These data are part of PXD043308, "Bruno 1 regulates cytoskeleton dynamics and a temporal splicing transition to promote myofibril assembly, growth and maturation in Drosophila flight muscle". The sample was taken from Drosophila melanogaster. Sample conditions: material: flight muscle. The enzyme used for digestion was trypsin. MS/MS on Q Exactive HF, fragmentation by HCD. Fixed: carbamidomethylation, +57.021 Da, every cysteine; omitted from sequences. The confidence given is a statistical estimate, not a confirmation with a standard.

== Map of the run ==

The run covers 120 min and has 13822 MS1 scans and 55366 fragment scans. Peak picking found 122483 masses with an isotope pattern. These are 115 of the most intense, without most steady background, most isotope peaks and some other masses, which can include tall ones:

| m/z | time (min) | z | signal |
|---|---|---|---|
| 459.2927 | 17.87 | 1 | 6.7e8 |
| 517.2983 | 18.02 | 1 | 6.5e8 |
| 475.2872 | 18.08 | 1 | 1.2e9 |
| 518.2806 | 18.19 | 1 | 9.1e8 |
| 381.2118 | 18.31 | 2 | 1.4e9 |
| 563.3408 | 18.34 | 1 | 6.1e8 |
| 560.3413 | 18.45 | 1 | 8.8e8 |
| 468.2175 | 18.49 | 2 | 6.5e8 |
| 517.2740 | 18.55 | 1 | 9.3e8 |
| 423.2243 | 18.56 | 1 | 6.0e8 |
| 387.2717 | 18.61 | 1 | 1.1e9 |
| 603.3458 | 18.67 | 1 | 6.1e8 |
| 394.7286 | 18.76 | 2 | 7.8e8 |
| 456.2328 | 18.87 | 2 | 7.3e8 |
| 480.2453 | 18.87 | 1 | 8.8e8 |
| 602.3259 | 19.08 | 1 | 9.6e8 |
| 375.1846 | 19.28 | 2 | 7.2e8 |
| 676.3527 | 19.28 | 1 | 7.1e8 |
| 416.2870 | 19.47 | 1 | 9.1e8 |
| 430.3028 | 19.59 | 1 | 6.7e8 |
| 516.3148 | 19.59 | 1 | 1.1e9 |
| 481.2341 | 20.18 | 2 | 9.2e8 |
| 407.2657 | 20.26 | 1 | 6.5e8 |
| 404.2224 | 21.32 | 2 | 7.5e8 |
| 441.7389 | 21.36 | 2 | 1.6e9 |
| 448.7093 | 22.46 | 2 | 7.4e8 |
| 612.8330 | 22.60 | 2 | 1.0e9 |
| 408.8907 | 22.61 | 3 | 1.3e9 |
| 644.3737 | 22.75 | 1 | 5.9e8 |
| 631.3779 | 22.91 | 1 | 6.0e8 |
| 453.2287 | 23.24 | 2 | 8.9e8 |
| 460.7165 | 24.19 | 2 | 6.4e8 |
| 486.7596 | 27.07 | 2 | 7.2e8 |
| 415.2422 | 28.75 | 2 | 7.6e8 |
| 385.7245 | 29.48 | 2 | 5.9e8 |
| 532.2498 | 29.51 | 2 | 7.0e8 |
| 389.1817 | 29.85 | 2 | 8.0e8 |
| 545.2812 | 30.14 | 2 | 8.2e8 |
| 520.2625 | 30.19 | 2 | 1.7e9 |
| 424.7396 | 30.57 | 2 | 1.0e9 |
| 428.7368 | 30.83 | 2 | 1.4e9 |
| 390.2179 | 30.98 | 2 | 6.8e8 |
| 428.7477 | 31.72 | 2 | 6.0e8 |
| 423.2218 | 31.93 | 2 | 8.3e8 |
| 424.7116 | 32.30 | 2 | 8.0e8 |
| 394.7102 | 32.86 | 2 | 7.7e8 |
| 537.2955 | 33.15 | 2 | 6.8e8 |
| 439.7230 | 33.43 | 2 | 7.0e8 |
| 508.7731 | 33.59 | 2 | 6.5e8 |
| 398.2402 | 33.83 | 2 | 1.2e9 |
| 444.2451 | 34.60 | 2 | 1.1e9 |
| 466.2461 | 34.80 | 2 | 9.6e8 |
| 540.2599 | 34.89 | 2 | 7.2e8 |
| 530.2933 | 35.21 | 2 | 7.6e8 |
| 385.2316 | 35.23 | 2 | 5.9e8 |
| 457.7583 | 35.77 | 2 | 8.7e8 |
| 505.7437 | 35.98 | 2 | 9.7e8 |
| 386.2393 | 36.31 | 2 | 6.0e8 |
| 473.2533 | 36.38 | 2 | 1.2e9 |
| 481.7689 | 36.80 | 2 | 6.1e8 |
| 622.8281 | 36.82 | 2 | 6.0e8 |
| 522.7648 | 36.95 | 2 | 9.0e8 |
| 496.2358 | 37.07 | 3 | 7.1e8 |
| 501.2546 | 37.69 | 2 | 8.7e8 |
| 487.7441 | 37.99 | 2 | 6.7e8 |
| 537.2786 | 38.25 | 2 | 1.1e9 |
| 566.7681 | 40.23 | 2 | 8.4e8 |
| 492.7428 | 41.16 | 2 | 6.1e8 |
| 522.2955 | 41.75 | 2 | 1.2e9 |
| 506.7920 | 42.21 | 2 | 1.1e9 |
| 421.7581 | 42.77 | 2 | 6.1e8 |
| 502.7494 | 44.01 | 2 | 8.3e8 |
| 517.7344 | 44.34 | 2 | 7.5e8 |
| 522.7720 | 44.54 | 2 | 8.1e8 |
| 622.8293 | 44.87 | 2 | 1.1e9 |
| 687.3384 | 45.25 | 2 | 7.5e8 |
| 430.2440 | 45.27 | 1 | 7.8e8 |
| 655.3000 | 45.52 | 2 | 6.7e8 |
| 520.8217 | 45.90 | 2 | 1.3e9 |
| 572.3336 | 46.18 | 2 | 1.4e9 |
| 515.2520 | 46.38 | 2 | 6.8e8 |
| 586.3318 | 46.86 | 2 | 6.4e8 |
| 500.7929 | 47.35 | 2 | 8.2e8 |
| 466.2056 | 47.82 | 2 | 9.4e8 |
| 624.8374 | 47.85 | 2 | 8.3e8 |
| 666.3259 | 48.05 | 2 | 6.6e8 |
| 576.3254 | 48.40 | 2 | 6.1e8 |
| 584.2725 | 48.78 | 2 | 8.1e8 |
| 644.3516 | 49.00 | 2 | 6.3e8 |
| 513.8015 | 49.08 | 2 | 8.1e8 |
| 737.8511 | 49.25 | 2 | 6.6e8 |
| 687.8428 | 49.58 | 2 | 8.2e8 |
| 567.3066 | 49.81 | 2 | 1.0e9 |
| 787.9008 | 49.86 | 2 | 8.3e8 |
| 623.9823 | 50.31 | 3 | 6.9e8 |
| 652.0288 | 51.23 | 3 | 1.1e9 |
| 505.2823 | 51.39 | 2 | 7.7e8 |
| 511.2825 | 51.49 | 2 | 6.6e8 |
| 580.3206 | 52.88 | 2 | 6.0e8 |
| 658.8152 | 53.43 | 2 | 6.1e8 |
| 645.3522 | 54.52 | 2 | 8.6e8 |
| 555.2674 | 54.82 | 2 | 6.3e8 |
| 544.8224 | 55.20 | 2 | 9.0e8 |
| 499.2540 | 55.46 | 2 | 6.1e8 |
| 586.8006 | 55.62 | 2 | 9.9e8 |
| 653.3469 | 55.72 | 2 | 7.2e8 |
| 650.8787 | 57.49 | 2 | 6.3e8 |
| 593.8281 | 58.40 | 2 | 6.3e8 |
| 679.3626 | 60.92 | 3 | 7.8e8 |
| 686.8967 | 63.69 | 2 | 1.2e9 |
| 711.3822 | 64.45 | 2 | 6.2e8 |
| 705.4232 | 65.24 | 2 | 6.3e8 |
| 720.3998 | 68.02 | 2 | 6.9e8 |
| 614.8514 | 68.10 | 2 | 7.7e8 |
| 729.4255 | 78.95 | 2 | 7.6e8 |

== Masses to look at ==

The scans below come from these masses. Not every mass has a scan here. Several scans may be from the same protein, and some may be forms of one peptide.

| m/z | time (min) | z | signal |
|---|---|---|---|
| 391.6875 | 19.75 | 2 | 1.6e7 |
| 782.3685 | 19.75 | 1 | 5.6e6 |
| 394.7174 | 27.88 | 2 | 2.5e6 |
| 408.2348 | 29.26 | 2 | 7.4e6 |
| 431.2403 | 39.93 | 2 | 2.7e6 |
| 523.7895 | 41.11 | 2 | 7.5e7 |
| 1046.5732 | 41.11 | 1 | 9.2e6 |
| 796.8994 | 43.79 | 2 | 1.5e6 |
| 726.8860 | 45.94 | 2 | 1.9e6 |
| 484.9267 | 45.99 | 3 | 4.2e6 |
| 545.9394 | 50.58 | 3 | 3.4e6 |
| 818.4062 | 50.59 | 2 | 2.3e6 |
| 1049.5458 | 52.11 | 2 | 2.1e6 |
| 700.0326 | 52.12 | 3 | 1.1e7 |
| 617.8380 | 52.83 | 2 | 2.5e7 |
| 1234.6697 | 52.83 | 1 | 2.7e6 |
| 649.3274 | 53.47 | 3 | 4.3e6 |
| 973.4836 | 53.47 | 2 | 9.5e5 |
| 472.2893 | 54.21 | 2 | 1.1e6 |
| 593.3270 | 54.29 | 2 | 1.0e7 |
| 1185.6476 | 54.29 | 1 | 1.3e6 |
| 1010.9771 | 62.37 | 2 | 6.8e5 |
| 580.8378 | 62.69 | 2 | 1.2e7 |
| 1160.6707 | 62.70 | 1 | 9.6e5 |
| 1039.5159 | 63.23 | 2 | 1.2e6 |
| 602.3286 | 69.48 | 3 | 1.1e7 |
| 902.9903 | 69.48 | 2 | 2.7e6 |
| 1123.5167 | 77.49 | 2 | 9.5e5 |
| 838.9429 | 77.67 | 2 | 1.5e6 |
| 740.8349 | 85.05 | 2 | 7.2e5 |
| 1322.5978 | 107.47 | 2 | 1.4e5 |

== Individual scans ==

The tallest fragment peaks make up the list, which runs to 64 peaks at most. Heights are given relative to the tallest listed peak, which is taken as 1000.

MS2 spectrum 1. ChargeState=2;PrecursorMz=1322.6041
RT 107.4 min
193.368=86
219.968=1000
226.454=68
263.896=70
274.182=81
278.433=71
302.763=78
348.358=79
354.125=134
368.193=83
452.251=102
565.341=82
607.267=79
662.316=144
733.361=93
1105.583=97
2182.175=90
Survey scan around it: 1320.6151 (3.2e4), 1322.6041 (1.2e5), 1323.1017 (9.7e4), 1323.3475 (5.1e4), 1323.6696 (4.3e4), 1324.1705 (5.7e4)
Candidates, best first: no peptide assigned

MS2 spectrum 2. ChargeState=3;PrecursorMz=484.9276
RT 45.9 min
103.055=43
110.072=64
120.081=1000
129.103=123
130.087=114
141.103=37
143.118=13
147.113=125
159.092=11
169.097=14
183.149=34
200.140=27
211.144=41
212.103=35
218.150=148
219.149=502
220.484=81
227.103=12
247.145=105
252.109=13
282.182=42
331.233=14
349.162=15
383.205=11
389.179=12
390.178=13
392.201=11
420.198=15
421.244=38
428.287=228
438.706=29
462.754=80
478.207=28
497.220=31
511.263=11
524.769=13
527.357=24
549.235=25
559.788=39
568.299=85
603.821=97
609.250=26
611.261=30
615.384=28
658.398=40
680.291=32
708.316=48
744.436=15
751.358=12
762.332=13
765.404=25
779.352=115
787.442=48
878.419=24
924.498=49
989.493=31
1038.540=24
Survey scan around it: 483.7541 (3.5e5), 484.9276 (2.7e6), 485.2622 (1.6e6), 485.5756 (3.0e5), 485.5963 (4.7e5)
Candidates, best first:
1. FVAPNHEMVPLAK (almost certain)
Source protein: Enoyl-[acyl-carrier-protein] reductase, mitochondrial (Mecr, Q9V6U9)
Fragment assignments:
147.113: y1
218.150: y2
331.233: y3
428.287: y4
527.357: y5
658.398: y6
787.442: y7
924.498: y8
462.754: y8^2
1038.540: y9
568.299: y10^2
603.821: y11^2
247.145: b2
129.103: y1-H2O
130.087: y1-NH3
200.140: y2-H2O
559.788: y10-NH3^2
511.263: b5-H2O
219.149: a2
141.103: AP-CO internal
169.097: AP internal
183.149: PL-CO internal
211.144: PL internal
212.103: PN internal
252.109: NH internal
282.182: PLA internal
349.162: PNH internal
420.198: APNH internal
478.207: PNHE internal
497.220: HEMV internal
609.250: PNHEM internal
708.316: PNHEMV internal
110.072: Imm-H
120.081: Imm-F

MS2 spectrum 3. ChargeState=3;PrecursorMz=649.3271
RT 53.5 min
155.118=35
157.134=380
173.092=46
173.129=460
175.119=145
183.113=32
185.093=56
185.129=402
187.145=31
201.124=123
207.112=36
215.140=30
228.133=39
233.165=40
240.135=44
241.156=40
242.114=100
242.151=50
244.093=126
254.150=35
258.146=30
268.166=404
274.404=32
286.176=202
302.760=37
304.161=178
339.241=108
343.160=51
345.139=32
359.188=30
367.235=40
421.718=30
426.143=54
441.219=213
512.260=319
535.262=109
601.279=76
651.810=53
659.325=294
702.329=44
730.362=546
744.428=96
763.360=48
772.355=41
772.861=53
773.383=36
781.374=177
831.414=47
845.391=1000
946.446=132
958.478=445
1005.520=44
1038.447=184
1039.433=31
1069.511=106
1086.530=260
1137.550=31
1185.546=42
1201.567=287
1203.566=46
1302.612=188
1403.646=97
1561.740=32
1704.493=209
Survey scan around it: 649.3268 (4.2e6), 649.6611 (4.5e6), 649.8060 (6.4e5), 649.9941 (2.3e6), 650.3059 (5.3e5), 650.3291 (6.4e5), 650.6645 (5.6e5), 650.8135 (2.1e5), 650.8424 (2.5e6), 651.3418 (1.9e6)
Candidates, best first:
1. LATVGTTTDQIDAFAHER (almost certain)
Source protein: Methionine aminopeptidase (CG5188-RA, H1UUC3)
Fragment assignments:
175.119: y1
304.161: y2
441.219: y3
512.260: y4
659.325: y5
730.362: y6
845.391: y7
958.478: y8
1086.530: y9
1201.567: y10
601.279: y10^2
1302.612: y11
651.810: y11^2
1403.646: y12
702.329: y12^2
1561.740: y14
781.374: y14^2
185.129: b2
286.176: b3
1069.511: y9-NH3
535.262: y9-NH3^2
772.355: y14-H2O^2
772.861: y14-NH3^2
268.166: b3-H2O
367.235: b4-H2O
157.134: a2
173.092: AT internal
173.129: TV-CO internal
183.113: TV-H2O internal
201.124: TV internal
240.135: TVG-H2O internal
242.151: QI internal
244.093: DQ internal
258.146: TVG internal
345.139: TDQ internal

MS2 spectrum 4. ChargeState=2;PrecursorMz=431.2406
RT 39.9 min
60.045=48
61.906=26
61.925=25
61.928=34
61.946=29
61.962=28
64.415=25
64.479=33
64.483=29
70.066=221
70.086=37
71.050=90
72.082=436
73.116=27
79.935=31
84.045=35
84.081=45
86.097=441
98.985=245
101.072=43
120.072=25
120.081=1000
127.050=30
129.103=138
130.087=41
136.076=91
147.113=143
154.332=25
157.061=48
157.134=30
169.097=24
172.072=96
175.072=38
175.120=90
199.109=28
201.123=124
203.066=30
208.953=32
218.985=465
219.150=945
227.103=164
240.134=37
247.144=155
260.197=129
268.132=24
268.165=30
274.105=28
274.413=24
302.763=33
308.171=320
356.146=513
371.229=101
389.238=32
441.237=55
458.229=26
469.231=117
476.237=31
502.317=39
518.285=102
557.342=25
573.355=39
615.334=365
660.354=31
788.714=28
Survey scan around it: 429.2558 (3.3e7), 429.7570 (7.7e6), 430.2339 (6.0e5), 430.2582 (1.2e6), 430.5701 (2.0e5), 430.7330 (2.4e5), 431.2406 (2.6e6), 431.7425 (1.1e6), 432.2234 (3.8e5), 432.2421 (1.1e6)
Candidates, best first:
1. FVPEEIK (almost certain)
Source protein: Methionine aminopeptidase (CG5188-RA, H1UUC3)
Fragment assignments:
147.113: y1
260.197: y2
389.238: y3
518.285: y4
615.334: y5
308.171: y5^2
247.144: b2
129.103: y1-H2O
130.087: y1-NH3
371.229: y3-H2O
219.150: a2
199.109: PE-CO internal
227.103: PE internal
356.146: PEE internal
469.231: PEEI internal
70.066: Imm-P
72.082: Imm-V
84.045: Imm-E-H2O
84.081: Imm-K-NH3
86.097: Imm-L/I
120.081: Imm-F

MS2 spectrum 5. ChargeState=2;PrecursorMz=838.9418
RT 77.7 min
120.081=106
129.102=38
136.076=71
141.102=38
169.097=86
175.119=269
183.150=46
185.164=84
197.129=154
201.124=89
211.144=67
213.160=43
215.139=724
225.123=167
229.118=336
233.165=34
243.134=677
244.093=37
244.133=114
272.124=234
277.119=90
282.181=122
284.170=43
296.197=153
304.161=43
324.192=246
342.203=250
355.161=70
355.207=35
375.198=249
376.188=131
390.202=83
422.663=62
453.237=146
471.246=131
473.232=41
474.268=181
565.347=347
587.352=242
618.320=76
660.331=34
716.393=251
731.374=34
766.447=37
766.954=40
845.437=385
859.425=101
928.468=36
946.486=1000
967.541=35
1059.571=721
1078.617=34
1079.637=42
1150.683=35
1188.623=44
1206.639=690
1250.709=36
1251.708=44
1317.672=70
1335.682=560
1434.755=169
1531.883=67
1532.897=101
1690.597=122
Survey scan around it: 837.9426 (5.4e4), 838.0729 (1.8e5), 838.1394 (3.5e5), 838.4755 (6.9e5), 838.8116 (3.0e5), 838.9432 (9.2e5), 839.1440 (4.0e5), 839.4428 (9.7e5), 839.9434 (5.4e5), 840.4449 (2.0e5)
Candidates, best first:
1. ELVEFLTEEIVAER (almost certain)
Source protein: CG6459 protein (CG6459, A0APE4)
Fragment assignments:
175.119: y1
304.161: y2
375.198: y3
474.268: y4
587.352: y5
716.393: y6
845.437: y7
946.486: y8
1059.571: y9
1206.639: y10
1335.682: y11
1434.755: y12
243.134: b2
342.203: b3
471.246: b4
618.320: b5
928.468: y8-H2O
1188.623: y10-H2O
1317.672: y11-H2O
225.123: b2-H2O
324.192: b3-H2O
453.237: b4-H2O
215.139: a2
185.164: LV-CO internal
201.124: VE-CO internal
213.160: LV internal
229.118: VE internal
277.119: EF internal
376.188: VEF internal
390.202: EFL internal
120.081: Imm-F
Another precursor seems to contribute: DGVLTVDAPLPALTAGETLIPIAHK, charge 3, m/z 838.14; its peaks: b3 272.124, y2 284.170, y3 355.207, y5 565.347, y12 1250.709, y15 1531.883

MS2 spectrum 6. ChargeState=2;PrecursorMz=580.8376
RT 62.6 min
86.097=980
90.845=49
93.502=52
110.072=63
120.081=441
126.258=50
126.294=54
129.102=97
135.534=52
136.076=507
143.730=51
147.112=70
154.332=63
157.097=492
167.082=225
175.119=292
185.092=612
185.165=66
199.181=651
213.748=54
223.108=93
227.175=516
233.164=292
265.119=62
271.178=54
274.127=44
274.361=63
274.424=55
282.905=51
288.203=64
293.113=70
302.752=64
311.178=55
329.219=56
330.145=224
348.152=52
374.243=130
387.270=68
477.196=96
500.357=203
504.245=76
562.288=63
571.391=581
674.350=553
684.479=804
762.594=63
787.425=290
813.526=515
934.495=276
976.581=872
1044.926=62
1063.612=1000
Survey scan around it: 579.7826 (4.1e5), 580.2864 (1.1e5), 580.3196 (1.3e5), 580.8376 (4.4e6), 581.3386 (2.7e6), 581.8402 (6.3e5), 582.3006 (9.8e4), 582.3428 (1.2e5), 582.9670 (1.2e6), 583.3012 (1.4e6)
Candidates, best first:
1. PSYELALVLR (almost certain)
Source protein: Small ribosomal subunit protein bS6m (mRpS6, Q9VZD5)
Fragment assignments:
175.119: y1
288.203: y2
387.270: y3
500.357: y4
571.391: y5
684.479: y6
813.526: y7
976.581: y8
1063.612: y9
185.092: b2
348.152: b3
477.196: b4
271.178: y2-NH3
167.082: b2-H2O
330.145: b3-H2O
157.097: a2
265.119: YE-CO internal
293.113: YE internal
86.097: Imm-L/I
136.076: Imm-Y

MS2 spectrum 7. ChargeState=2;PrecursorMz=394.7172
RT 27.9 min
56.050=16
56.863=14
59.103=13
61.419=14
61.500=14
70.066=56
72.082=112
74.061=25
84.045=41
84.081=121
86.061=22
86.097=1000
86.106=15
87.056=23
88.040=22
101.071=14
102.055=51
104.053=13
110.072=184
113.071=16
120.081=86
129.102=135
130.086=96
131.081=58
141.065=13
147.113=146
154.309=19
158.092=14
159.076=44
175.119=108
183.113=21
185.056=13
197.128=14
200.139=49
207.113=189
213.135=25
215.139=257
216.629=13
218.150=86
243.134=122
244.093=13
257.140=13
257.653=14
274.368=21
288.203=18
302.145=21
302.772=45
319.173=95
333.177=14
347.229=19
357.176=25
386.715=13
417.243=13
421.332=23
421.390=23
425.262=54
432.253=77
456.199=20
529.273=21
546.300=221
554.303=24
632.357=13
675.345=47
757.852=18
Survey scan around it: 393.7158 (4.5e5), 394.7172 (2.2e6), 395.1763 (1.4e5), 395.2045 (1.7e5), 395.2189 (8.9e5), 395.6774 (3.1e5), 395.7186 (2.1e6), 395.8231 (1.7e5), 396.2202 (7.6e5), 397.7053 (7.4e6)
Candidates, best first:
1. LENLGSR (more likely than not)
Source protein: Small ribosomal subunit protein bS6m (mRpS6, Q9VZD5), if the peptide is right
Fragment assignments:
175.119: y1
319.173: y3
432.253: y4
216.629: y4^2
546.300: y5
675.345: y6
243.134: b2
357.176: b3
158.092: y1-NH3
302.145: y3-NH3
529.273: y5-NH3
215.139: a2
244.093: EN internal
84.045: Imm-E-H2O
86.097: Imm-L/I
87.056: Imm-N
102.055: Imm-E

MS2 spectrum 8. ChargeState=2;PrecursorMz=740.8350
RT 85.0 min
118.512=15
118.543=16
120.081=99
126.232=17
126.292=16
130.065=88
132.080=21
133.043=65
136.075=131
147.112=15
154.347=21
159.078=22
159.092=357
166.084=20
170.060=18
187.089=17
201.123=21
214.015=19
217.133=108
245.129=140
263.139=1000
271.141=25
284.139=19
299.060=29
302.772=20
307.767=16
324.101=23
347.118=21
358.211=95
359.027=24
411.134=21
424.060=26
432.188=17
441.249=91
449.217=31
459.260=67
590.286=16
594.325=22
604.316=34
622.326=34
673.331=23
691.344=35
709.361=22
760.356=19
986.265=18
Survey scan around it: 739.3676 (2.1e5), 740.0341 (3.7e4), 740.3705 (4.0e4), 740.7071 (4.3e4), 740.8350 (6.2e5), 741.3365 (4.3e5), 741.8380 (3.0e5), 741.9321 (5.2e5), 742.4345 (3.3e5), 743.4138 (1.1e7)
Candidates, best first:
1. PFLTYSYCWPF (almost certain)
Source protein: Salivary glue protein Sgs-5 (Sgs5, P07701)
Fragment assignments:
166.084: y1
263.139: y2
449.217: y3
245.129: b2
358.211: b3
459.260: b4
622.326: b5
709.361: b6
441.249: b4-H2O
604.316: b5-H2O
691.344: b6-H2O
217.133: a2
594.325: a5
284.139: WP internal
324.101: YC internal
347.118: CW internal
411.134: SYC internal
120.081: Imm-F
133.043: Imm-C(cam)
136.075: Imm-Y
159.092: Imm-W

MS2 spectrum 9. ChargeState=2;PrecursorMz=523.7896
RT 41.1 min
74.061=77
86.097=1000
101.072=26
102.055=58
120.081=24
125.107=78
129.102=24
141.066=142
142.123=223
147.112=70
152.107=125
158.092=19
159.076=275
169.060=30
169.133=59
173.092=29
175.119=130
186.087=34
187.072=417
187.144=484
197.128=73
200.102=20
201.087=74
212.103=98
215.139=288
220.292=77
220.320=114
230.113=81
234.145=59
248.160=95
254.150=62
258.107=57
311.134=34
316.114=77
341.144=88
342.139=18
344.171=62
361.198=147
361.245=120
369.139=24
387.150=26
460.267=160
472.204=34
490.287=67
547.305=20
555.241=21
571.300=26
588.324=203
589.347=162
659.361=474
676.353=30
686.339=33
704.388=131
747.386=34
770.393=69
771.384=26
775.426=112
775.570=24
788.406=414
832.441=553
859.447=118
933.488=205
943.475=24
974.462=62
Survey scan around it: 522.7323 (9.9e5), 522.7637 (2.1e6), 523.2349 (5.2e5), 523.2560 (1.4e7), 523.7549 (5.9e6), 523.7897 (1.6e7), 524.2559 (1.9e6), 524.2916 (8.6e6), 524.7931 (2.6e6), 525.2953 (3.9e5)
Candidates, best first:
1. LTGADVELTK (almost certain)
Source protein: CG6459 protein (CG6459, A0APE4)
Fragment assignments:
147.112: y1
248.160: y2
361.245: y3
490.287: y4
704.388: y6
775.426: y7
832.441: y8
933.488: y9
215.139: b2
686.339: b7
129.102: y1-H2O
197.128: b2-H2O
254.150: b3-H2O
187.144: a2
141.066: TG-H2O internal
159.076: TG internal
187.072: AD internal
212.103: TGA-H2O internal
230.113: TGA internal
74.061: Imm-T
86.097: Imm-L/I
102.055: Imm-E
Another precursor seems to contribute: ANAEAQVWR, charge 2, m/z 522.76; its peaks: y1 175.119, b2 186.087, y2 361.198, y3 460.267, y4 588.324, y5 659.361, y6 788.406, y7 859.447

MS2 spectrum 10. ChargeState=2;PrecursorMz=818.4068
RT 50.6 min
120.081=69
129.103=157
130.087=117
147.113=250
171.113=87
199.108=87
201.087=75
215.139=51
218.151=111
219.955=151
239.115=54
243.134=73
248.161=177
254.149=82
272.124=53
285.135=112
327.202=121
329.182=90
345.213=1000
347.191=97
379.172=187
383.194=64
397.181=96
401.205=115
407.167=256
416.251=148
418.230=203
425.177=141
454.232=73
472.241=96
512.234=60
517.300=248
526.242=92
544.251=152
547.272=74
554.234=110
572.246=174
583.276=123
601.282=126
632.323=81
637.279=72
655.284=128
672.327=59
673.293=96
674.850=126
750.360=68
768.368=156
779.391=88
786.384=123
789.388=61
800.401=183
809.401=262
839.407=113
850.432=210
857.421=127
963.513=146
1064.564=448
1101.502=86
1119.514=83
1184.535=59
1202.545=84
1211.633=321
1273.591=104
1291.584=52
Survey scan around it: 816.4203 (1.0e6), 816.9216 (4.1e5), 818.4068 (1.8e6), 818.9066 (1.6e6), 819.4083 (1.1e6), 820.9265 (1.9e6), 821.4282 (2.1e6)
Candidates, best first:
1. EGTHFTIAFDTAPTK (almost certain)
Source protein: Small ribosomal subunit protein bS6m (mRpS6, Q9VZD5)
Fragment assignments:
147.113: y1
248.161: y2
345.213: y3
416.251: y4
517.300: y5
632.323: y6
779.391: y7
850.432: y8
963.513: y9
1064.564: y10
1211.633: y11
674.850: y12^2
425.177: b4
572.246: b5
673.293: b6
786.384: b7
857.421: b8
1119.514: b10
129.103: y1-H2O
130.087: y1-NH3
327.202: y3-H2O
407.167: b4-H2O
554.234: b5-H2O
655.284: b6-H2O
768.368: b7-H2O
839.407: b8-H2O
1101.502: b10-H2O
1202.545: b11-H2O
1273.591: b12-H2O
397.181: a4
544.251: a5
809.401: precursor-H2O^2
171.113: PT-CO internal
199.108: PT internal
215.139: TI internal
239.115: TH internal
285.135: HF internal
120.081: Imm-F

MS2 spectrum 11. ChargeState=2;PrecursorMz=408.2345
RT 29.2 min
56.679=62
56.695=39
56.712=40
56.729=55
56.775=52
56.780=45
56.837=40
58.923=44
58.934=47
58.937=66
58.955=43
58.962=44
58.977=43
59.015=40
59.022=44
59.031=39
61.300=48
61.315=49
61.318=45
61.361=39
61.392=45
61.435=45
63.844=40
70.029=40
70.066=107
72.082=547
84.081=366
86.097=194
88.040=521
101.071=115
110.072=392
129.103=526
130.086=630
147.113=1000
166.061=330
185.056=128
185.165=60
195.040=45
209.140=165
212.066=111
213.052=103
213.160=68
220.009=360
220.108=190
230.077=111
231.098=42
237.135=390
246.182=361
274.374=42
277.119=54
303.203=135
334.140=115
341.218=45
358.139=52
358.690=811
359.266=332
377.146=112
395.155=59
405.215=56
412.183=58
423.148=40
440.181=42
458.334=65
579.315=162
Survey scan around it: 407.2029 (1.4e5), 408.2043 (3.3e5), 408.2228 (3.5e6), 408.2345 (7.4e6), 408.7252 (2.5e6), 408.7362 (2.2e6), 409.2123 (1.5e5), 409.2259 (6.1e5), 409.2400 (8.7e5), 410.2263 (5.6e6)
Candidates, best first:
1. DNQVLVK (highly likely)
Source protein: Enoyl-[acyl-carrier-protein] reductase, mitochondrial (Mecr, Q9V6U9)
Fragment assignments:
147.113: y1
246.182: y2
359.266: y3
458.334: y4
230.077: b2
358.139: b3
129.103: y1-H2O
130.086: y1-NH3
212.066: b2-H2O
213.052: b2-NH3
440.181: b4-NH3
88.040: a1
185.165: VL-CO internal
213.160: VL internal
341.218: QVL internal
72.082: Imm-V
84.081: Imm-K-NH3
86.097: Imm-L/I
101.071: Imm-Q

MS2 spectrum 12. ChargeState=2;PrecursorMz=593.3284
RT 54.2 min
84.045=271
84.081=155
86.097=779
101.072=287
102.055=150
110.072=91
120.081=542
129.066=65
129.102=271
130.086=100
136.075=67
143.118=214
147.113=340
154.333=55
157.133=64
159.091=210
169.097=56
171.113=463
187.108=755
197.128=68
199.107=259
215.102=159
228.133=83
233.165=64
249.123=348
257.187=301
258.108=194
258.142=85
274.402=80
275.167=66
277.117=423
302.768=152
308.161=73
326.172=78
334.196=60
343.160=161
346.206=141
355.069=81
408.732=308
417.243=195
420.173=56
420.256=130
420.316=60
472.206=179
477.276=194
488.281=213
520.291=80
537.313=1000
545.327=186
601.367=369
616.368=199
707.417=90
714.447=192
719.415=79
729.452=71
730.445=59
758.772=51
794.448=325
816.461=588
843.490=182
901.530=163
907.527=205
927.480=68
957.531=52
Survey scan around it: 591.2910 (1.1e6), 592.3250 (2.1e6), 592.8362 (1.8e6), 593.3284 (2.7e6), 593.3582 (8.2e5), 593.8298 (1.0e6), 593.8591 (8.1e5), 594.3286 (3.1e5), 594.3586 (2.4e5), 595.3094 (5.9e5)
Candidates, best first:
1. DVQEIIAAAQK (almost certain)
Source protein: Small ribosomal subunit protein bS6m (mRpS6, Q9VZD5)
Fragment assignments:
147.113: y1
275.167: y2
346.206: y3
417.243: y4
488.281: y5
601.367: y6
714.447: y7
843.490: y8
215.102: b2
343.160: b3
472.206: b4
129.102: y1-H2O
130.086: y1-NH3
258.142: y2-NH3
477.276: y9-H2O^2
187.108: a2
84.045: Imm-E-H2O
84.081: Imm-K-NH3
86.097: Imm-L/I
101.072: Imm-Q
102.055: Imm-E

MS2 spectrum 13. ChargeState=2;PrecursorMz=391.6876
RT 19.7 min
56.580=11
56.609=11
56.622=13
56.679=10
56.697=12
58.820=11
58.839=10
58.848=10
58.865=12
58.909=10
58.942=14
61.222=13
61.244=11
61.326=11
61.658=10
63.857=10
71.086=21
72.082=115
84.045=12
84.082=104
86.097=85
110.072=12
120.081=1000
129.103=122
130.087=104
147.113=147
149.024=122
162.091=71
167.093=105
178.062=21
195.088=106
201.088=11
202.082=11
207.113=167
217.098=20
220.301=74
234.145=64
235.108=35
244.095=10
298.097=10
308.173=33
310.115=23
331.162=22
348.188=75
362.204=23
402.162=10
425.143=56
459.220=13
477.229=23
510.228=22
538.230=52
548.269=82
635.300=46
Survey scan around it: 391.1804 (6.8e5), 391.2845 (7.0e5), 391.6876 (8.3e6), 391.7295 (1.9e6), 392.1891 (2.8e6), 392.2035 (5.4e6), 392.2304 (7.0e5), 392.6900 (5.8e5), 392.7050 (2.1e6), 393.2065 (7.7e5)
Candidates, best first:
1. FSAENSK (almost certain)
Source protein: Salivary glue protein Sgs-5 (Sgs5, P07701)
Fragment assignments:
147.113: y1
234.145: y2
348.188: y3
477.229: y4
548.269: y5
635.300: y6
235.108: b2
129.103: y1-H2O
130.087: y1-NH3
331.162: y3-NH3
459.220: y4-H2O
217.098: b2-H2O
207.113: a2
201.088: AE internal
202.082: NS internal
244.095: EN internal
402.162: SAEN internal
84.045: Imm-E-H2O
84.082: Imm-K-NH3
120.081: Imm-F

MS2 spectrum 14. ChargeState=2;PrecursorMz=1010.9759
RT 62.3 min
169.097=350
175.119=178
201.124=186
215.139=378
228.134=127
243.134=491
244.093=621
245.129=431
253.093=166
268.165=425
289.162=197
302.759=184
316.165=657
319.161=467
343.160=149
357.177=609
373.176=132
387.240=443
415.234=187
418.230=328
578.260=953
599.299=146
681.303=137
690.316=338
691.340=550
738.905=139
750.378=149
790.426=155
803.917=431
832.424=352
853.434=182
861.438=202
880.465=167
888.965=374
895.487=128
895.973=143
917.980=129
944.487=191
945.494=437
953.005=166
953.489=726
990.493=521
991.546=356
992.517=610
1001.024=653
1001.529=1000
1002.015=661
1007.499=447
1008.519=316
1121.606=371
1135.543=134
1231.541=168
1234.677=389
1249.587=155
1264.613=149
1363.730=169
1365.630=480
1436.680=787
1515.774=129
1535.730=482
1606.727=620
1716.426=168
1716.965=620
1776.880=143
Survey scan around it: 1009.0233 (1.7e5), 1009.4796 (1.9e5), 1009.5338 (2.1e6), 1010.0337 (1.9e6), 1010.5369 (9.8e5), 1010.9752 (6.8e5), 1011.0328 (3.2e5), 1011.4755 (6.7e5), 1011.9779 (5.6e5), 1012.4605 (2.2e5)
Candidates, best first:
1. FPAVGGNECVAEVICVGDK (almost certain)
Source protein: Enoyl-[acyl-carrier-protein] reductase, mitochondrial (Mecr, Q9V6U9)
Fragment assignments:
319.161: y3
418.230: y4
578.260: y5
691.340: y6
990.493: y9
1249.587: y11
1606.727: y15
245.129: b2
316.165: b3
415.234: b4
1231.541: b12
681.303: y12-NH3^2
387.240: a4
228.134: AVG internal
268.165: PAV internal

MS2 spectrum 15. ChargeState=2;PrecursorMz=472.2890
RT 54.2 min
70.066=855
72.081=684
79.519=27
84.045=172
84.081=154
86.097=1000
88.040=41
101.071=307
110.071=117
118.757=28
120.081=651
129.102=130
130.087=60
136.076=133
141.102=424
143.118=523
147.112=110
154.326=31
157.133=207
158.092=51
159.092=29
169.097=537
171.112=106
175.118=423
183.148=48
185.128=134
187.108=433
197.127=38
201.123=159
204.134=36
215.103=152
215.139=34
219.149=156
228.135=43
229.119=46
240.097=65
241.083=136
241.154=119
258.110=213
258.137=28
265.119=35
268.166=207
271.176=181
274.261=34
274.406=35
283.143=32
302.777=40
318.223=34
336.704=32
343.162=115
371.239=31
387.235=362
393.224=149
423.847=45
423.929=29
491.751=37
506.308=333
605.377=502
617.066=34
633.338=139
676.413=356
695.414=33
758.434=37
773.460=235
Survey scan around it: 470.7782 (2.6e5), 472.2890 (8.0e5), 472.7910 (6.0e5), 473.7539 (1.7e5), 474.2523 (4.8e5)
Candidates, best first:
1. AVPAVLAFR (almost certain)
Source protein: EG:132E8.3 protein (Dmel\CG3719, O76877)
Fragment assignments:
175.118: y1
393.224: y3
506.308: y4
605.377: y5
676.413: y6
773.460: y7
387.235: y7^2
171.112: b2
268.166: b3
158.092: y1-NH3
143.118: a2
141.102: PA-CO internal
157.133: LA-CO internal
169.097: PA internal
185.128: LA internal
197.127: VP internal
70.066: Imm-P
72.081: Imm-V
86.097: Imm-L/I
120.081: Imm-F

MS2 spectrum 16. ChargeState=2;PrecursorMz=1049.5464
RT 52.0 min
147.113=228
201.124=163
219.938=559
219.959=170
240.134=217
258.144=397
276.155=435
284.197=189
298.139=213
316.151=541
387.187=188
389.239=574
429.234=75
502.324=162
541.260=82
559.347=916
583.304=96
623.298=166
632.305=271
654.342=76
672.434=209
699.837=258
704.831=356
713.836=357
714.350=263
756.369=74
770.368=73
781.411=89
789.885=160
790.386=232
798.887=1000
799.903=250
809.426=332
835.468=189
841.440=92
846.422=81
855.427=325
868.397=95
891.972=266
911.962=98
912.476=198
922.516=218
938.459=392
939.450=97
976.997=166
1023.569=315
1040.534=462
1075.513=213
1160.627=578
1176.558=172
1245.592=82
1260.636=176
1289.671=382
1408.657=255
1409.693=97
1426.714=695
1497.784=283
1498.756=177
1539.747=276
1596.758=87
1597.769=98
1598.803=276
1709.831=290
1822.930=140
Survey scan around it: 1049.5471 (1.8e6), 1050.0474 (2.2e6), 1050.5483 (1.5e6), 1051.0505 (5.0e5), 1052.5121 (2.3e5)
Candidates, best first:
1. LSDLATAHEHTSYIGLLEK (almost certain)
Source protein: CG6459 protein (CG6459, A0APE4)
Fragment assignments:
147.113: y1
276.155: y2
389.239: y3
502.324: y4
559.347: y5
672.434: y6
922.516: y8
1023.569: y9
1160.627: y10
1289.671: y11
1426.714: y12
1497.784: y13
1598.803: y14
799.903: y14^2
891.972: y16^2
201.124: b2
316.151: b3
429.234: b4
809.426: b8
938.459: b9
1075.513: b10
1176.558: b11
632.305: b12^2
713.836: b13^2
1539.747: b14
770.368: b14^2
1596.758: b15
798.887: b15^2
1709.831: b16
855.427: b16^2
1822.930: b17
911.962: b17^2
258.144: y2-H2O
1409.693: y12-NH3
298.139: b3-H2O
583.304: b6-H2O
654.342: b7-H2O
1245.592: b12-H2O
623.298: b12-H2O^2
1408.657: b13-H2O
704.831: b13-H2O^2
789.885: b15-H2O^2
846.422: b16-H2O^2
1040.534: precursor-H2O^2
284.197: IGL internal
387.187: SDLA internal
790.386: b15-H2O^2+i
1597.769: b15+i

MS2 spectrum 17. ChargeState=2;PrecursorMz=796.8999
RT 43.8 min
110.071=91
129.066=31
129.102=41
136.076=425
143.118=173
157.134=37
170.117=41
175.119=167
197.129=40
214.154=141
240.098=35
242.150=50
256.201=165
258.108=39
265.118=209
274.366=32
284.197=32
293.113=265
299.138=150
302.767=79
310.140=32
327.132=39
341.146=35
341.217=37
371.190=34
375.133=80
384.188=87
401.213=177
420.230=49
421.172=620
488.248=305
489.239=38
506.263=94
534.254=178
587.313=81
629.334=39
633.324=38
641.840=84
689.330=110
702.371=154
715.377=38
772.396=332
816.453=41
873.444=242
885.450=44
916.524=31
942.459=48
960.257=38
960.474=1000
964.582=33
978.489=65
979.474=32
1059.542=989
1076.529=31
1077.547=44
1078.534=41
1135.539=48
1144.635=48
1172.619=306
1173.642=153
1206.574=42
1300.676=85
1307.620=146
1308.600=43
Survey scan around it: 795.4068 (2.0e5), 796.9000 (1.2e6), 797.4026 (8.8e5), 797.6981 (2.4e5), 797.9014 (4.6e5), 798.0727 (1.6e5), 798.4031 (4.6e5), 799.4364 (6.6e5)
Candidates, best first:
1. YEQIVSTGQVSPER (almost certain)
Source protein: Methionine aminopeptidase (CG5188-RA, H1UUC3)
Fragment assignments:
175.119: y1
401.213: y3
488.248: y4
587.313: y5
715.377: y6
772.396: y7
873.444: y8
960.474: y9
1059.542: y10
1172.619: y11
1300.676: y12
293.113: b2
421.172: b3
534.254: b4
633.324: b5
384.188: y3-NH3
942.459: y9-H2O
641.840: y12-H2O^2
265.118: a2
506.263: a4
214.154: QI-CO internal
240.098: EQ-H2O internal
242.150: QI internal
258.108: EQ internal
341.217: QIV internal
371.190: EQI internal
136.076: Imm-Y

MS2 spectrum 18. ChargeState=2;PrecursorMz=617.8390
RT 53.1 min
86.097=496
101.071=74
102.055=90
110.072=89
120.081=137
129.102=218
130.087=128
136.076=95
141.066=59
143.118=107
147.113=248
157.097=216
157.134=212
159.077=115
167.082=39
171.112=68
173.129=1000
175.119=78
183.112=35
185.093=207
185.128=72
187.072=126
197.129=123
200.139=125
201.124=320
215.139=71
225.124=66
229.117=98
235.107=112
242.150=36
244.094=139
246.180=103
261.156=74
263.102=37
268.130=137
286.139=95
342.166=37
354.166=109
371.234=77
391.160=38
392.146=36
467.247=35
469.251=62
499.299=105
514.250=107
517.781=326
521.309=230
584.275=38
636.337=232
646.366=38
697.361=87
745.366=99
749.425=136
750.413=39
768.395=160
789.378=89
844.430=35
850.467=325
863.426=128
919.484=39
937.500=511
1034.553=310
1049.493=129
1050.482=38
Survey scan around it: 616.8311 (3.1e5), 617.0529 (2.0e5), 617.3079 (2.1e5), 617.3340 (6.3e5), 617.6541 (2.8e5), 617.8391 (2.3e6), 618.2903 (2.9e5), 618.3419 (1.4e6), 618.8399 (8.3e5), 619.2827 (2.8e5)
Candidates, best first:
1. TVPSTLDGFAVK (almost certain)
Source protein: CG6459 protein (CG6459, A0APE4)
Fragment assignments:
147.113: y1
246.180: y2
521.309: y5
636.337: y6
749.425: y7
850.467: y8
937.500: y9
469.251: y9^2
1034.553: y10
517.781: y10^2
201.124: b2
129.102: y1-H2O
130.087: y1-NH3
919.484: y9-H2O
183.112: b2-H2O
173.129: a2
143.118: AV-CO internal
157.097: PS-CO internal
167.082: PS-H2O internal
171.112: AV internal
185.093: PS internal
197.129: VP internal
215.139: TL internal
229.117: LD internal
268.130: PST-H2O internal
286.139: PST internal
391.160: DGFA internal
514.250: PSTLD internal
86.097: Imm-L/I
120.081: Imm-F

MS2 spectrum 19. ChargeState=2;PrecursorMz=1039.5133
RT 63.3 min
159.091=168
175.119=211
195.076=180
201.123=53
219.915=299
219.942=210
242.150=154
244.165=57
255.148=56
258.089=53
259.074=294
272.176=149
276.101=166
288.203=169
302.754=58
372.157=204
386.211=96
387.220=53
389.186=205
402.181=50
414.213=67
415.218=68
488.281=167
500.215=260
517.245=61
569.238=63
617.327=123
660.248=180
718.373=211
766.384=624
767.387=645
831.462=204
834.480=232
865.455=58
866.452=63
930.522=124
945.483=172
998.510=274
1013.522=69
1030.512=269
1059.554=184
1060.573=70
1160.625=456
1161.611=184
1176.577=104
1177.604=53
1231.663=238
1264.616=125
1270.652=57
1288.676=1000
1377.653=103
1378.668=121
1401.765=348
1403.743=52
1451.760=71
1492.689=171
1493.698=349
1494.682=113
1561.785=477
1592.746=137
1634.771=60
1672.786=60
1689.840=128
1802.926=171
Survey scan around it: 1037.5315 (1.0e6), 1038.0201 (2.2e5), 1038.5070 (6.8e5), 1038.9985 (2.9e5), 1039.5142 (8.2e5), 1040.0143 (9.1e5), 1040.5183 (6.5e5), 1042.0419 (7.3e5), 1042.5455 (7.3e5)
Candidates, best first:
1. QM(ox)LQCLGATEVLTEAEIR (almost certain)
Source protein: Enoyl-[acyl-carrier-protein] reductase, mitochondrial (Mecr, Q9V6U9)
Fragment assignments:
175.119: y1
288.203: y2
488.281: y4
617.327: y5
718.373: y6
831.462: y7
930.522: y8
1059.554: y9
1160.625: y10
1231.663: y11
1288.676: y12
1401.765: y13
1561.785: y14
1689.840: y15
1802.926: y16
276.101: b2
389.186: b3
517.245: b4
1270.652: y12-H2O
258.089: b2-H2O
259.074: b2-NH3
372.157: b3-NH3
500.215: b4-NH3
660.248: b5-NH3
1030.512: precursor-H2O^2
242.150: LQ internal
402.181: LQC internal
415.218: LTEA internal

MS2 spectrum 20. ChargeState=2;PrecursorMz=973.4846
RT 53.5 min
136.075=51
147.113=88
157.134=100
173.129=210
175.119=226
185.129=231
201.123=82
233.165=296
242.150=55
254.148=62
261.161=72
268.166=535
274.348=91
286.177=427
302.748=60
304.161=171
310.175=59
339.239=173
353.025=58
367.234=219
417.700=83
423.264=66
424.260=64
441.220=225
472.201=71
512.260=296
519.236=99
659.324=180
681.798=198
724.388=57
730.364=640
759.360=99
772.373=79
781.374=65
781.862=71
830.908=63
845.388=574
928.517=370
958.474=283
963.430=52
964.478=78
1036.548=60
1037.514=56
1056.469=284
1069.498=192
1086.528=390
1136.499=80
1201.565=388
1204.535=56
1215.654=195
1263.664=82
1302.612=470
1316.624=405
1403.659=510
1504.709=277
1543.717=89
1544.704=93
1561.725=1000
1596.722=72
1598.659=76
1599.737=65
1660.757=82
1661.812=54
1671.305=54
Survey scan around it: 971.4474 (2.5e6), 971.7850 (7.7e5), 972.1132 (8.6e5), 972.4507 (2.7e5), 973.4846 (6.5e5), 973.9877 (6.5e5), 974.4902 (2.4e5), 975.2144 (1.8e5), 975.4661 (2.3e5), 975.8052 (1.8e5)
The same neutral mass as scan 3, in a different charge state and at about the same time. The peaks in common include scan 3's y7, y8, y9, y10, y11, y12, y14 and y14^2.
Candidates, best first:
1. LATVGTTTDQIDAFAHER (almost certain)
Source protein: Methionine aminopeptidase (CG5188-RA, H1UUC3)
Fragment assignments:
175.119: y1
304.161: y2
441.220: y3
512.260: y4
659.324: y5
730.364: y6
845.388: y7
958.474: y8
1086.528: y9
1201.565: y10
1302.612: y11
1403.659: y12
1504.709: y13
1561.725: y14
781.374: y14^2
830.908: y15^2
185.129: b2
286.177: b3
1069.498: y9-NH3
1543.717: y14-H2O
1544.704: y14-NH3
268.166: b3-H2O
367.234: b4-H2O
424.260: b5-H2O
157.134: a2
964.478: precursor-H2O^2
173.129: TV-CO internal
201.123: TV internal
242.150: QI internal
472.201: DQID internal

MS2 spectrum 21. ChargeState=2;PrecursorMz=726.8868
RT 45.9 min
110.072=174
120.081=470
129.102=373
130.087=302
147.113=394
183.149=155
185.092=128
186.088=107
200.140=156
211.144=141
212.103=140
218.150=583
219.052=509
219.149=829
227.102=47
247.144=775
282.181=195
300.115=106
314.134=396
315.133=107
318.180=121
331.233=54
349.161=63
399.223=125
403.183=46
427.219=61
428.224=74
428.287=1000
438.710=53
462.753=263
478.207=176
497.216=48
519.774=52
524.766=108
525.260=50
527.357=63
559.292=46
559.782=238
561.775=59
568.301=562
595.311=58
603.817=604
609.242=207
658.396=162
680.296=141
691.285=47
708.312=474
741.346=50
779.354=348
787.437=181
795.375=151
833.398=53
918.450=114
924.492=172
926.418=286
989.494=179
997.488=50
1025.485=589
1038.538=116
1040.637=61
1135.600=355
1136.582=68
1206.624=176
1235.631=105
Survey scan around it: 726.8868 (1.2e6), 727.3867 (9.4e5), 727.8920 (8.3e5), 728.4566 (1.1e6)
Same neutral mass as scan 2, in a different charge state and at about the same time. Shared peaks include that scan's y5, y6, y7, y8, y8^2, y9, y10^2 and y11^2.
Candidates, best first:
1. FVAPNHEMVPLAK (almost certain)
Source protein: Enoyl-[acyl-carrier-protein] reductase, mitochondrial (Mecr, Q9V6U9)
Fragment assignments:
147.113: y1
218.150: y2
331.233: y3
428.287: y4
527.357: y5
658.396: y6
787.437: y7
924.492: y8
462.753: y8^2
1038.538: y9
519.774: y9^2
1135.600: y10
568.301: y10^2
1206.624: y11
603.817: y11^2
247.144: b2
318.180: b3
795.375: b7
926.418: b8
1025.485: b9
561.775: b10^2
1235.631: b11
129.102: y1-H2O
130.087: y1-NH3
200.140: y2-H2O
559.292: y10-H2O^2
559.782: y10-NH3^2
595.311: y11-NH3^2
219.149: a2
997.488: a9
183.149: PL-CO internal
211.144: PL internal
212.103: PN internal
282.181: PLA internal
349.161: PNH internal
478.207: PNHE internal
497.216: HEMV internal
609.242: PNHEM internal
708.312: PNHEMV internal
110.072: Imm-H
120.081: Imm-F

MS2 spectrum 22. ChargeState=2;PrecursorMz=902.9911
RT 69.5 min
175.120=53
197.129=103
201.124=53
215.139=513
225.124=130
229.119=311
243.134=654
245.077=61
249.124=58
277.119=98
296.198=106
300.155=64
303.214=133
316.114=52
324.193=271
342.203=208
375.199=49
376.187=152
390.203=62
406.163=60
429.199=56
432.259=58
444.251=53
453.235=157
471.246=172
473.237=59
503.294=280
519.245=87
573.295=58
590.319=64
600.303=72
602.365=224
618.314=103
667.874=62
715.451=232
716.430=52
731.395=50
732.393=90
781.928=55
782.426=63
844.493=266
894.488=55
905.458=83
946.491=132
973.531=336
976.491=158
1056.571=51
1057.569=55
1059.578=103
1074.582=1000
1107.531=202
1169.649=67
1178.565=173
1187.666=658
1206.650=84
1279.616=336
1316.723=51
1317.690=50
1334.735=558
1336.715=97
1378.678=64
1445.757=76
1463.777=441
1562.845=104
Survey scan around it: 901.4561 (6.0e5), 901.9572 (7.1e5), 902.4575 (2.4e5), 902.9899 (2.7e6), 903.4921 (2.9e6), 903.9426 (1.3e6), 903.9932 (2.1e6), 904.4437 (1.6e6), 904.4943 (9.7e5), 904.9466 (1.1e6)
Compared with scan 5, this peptide measures about 128.10 Da heavier. Shared peaks include scan 5's b2, b3, b4 and b5. Shifted by that mass: scan 5's y1 to 303.214 (y2 here), y2 to 432.259 (y3 here), y3 to 503.294 (y4 here), y4 to 602.365 (y5 here), y5 to 715.451 (y6 here).
Candidates, best first:
1. ELVEFLTEEIVAERK (almost certain)
Source protein: CG6459 protein (CG6459, A0APE4)
Fragment assignments:
303.214: y2
432.259: y3
503.294: y4
602.365: y5
715.451: y6
844.493: y7
973.531: y8
1074.582: y9
1187.666: y10
1334.735: y11
667.874: y11^2
1463.777: y12
732.393: y12^2
1562.845: y13
781.928: y13^2
243.134: b2
342.203: b3
471.246: b4
618.314: b5
731.395: b6
1056.571: y9-H2O
1169.649: y10-H2O
1316.723: y11-H2O
1445.757: y12-H2O
225.124: b2-H2O
324.193: b3-H2O
453.235: b4-H2O
600.303: b5-H2O
215.139: a2
590.319: a5
201.124: VE-CO internal
229.119: VE internal
249.124: EF-CO internal
277.119: EF internal
300.155: VAE internal
376.187: VEF internal
390.203: EFL internal
782.426: y13^2+i
1057.569: y9-H2O+i

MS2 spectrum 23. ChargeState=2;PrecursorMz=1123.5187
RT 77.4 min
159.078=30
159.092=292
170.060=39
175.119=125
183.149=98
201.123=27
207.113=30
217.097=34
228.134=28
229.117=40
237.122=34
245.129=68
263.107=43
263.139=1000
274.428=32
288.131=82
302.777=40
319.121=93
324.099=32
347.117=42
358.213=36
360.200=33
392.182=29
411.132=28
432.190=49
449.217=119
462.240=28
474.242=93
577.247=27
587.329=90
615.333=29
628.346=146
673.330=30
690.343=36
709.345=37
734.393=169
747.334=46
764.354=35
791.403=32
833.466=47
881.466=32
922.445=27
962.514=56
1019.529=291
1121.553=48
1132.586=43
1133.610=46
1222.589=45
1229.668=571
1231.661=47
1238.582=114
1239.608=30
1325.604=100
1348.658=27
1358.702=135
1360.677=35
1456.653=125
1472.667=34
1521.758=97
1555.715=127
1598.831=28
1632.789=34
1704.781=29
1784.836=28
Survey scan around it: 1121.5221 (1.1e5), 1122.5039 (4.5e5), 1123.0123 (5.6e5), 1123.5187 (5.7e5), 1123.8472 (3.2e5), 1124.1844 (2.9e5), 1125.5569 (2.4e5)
Candidates, best first:
1. FSAENSKPFLTYSYCWPF as its M+2 isotope (highly likely)
Source protein: Salivary glue protein Sgs-5 (Sgs5, P07701)
Fragment assignments:
263.139: y2
449.217: y3
764.354: b7
1121.553: b10
1222.589: b11
245.129: y2-H2O
217.097: b2-H2O
288.131: b3-H2O
747.334: b7-NH3
207.113: a2
358.213: PFL internal
411.132: SYC internal
159.092: Imm-W

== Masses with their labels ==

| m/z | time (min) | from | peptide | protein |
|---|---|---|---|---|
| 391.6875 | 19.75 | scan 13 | FSAENSK | Sgs5 |
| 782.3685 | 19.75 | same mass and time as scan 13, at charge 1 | FSAENSK | Sgs5 |
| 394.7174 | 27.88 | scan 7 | LENLGSR (uncertain) | mRpS6, if the peptide is right |
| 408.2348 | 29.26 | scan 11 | DNQVLVK | Mecr |
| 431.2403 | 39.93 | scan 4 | FVPEEIK | Methionine aminopeptidase (H1UUC3) |
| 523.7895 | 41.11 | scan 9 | LTGADVELTK | CG6459 protein (A0APE4) |
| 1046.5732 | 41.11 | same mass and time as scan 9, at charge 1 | LTGADVELTK | CG6459 protein (A0APE4) |
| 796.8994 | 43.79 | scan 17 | YEQIVSTGQVSPER | Methionine aminopeptidase (H1UUC3) |
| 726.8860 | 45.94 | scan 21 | FVAPNHEMVPLAK | Mecr |
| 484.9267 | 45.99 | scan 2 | FVAPNHEMVPLAK | Mecr |
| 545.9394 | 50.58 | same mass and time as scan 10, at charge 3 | EGTHFTIAFDTAPTK | mRpS6 |
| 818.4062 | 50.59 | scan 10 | EGTHFTIAFDTAPTK | mRpS6 |
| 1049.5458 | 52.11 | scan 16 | LSDLATAHEHTSYIGLLEK | CG6459 protein (A0APE4) |
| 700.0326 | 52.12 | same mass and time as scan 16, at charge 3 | LSDLATAHEHTSYIGLLEK | CG6459 protein (A0APE4) |
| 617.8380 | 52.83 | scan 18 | TVPSTLDGFAVK | CG6459 protein (A0APE4) |
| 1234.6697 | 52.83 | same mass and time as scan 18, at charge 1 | TVPSTLDGFAVK | CG6459 protein (A0APE4) |
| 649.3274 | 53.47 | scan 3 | LATVGTTTDQIDAFAHER | Methionine aminopeptidase (H1UUC3) |
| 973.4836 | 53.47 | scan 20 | LATVGTTTDQIDAFAHER | Methionine aminopeptidase (H1UUC3) |
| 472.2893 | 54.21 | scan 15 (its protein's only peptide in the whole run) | AVPAVLAFR | EG:132E8.3 protein (O76877) (rests on one peptide) |
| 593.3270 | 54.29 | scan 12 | DVQEIIAAAQK | mRpS6 |
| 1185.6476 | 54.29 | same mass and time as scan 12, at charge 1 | DVQEIIAAAQK | mRpS6 |
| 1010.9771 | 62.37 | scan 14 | FPAVGGNECVAEVICVGDK | Mecr |
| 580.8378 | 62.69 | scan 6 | PSYELALVLR | mRpS6 |
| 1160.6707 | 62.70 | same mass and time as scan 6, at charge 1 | PSYELALVLR | mRpS6 |
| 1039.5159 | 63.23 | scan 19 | QM(ox)LQCLGATEVLTEAEIR | Mecr |
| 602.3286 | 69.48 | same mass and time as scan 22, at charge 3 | ELVEFLTEEIVAERK | CG6459 protein (A0APE4) |
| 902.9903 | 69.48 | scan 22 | ELVEFLTEEIVAERK | CG6459 protein (A0APE4) |
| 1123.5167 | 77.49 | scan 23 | FSAENSKPFLTYSYCWPF as its M+2 isotope | Sgs5 |
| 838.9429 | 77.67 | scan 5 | ELVEFLTEEIVAER | CG6459 protein (A0APE4) |
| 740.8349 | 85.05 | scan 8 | PFLTYSYCWPF | Sgs5 |
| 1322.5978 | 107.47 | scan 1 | unlabelled | - |

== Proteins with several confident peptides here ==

- Scans 2, 11, 14, 19 and 21: 4 peptides of Enoyl-[acyl-carrier-protein] reductase, mitochondrial (Mecr, Q9V6U9). These scans cover residues 50-56, 80-98, 206-223 and 320-332 of its 357 residues.
- Scans 3, 4, 17 and 20: 3 peptides of Methionine aminopeptidase (CG5188-RA, H1UUC3). These scans cover residues 38-58 and 104-121 of its 322 residues.
- Scans 5, 9, 16, 18 and 22: 5 peptides of CG6459 protein (CG6459, A0APE4). These scans cover residues 72-86, 92-113 and 236-254 of its 263 residues.
- Scans 6, 10 and 12: 3 peptides of Small ribosomal subunit protein bS6m (mRpS6, Q9VZD5). These scans cover residues 2-11, 60-74 and 118-128 of its 147 residues. Scan 7 may belong here too.
- Scans 8, 13 and 23: 3 peptides of Salivary glue protein Sgs-5 (Sgs5, P07701). These scans cover residues 146-163 of its 163 residues.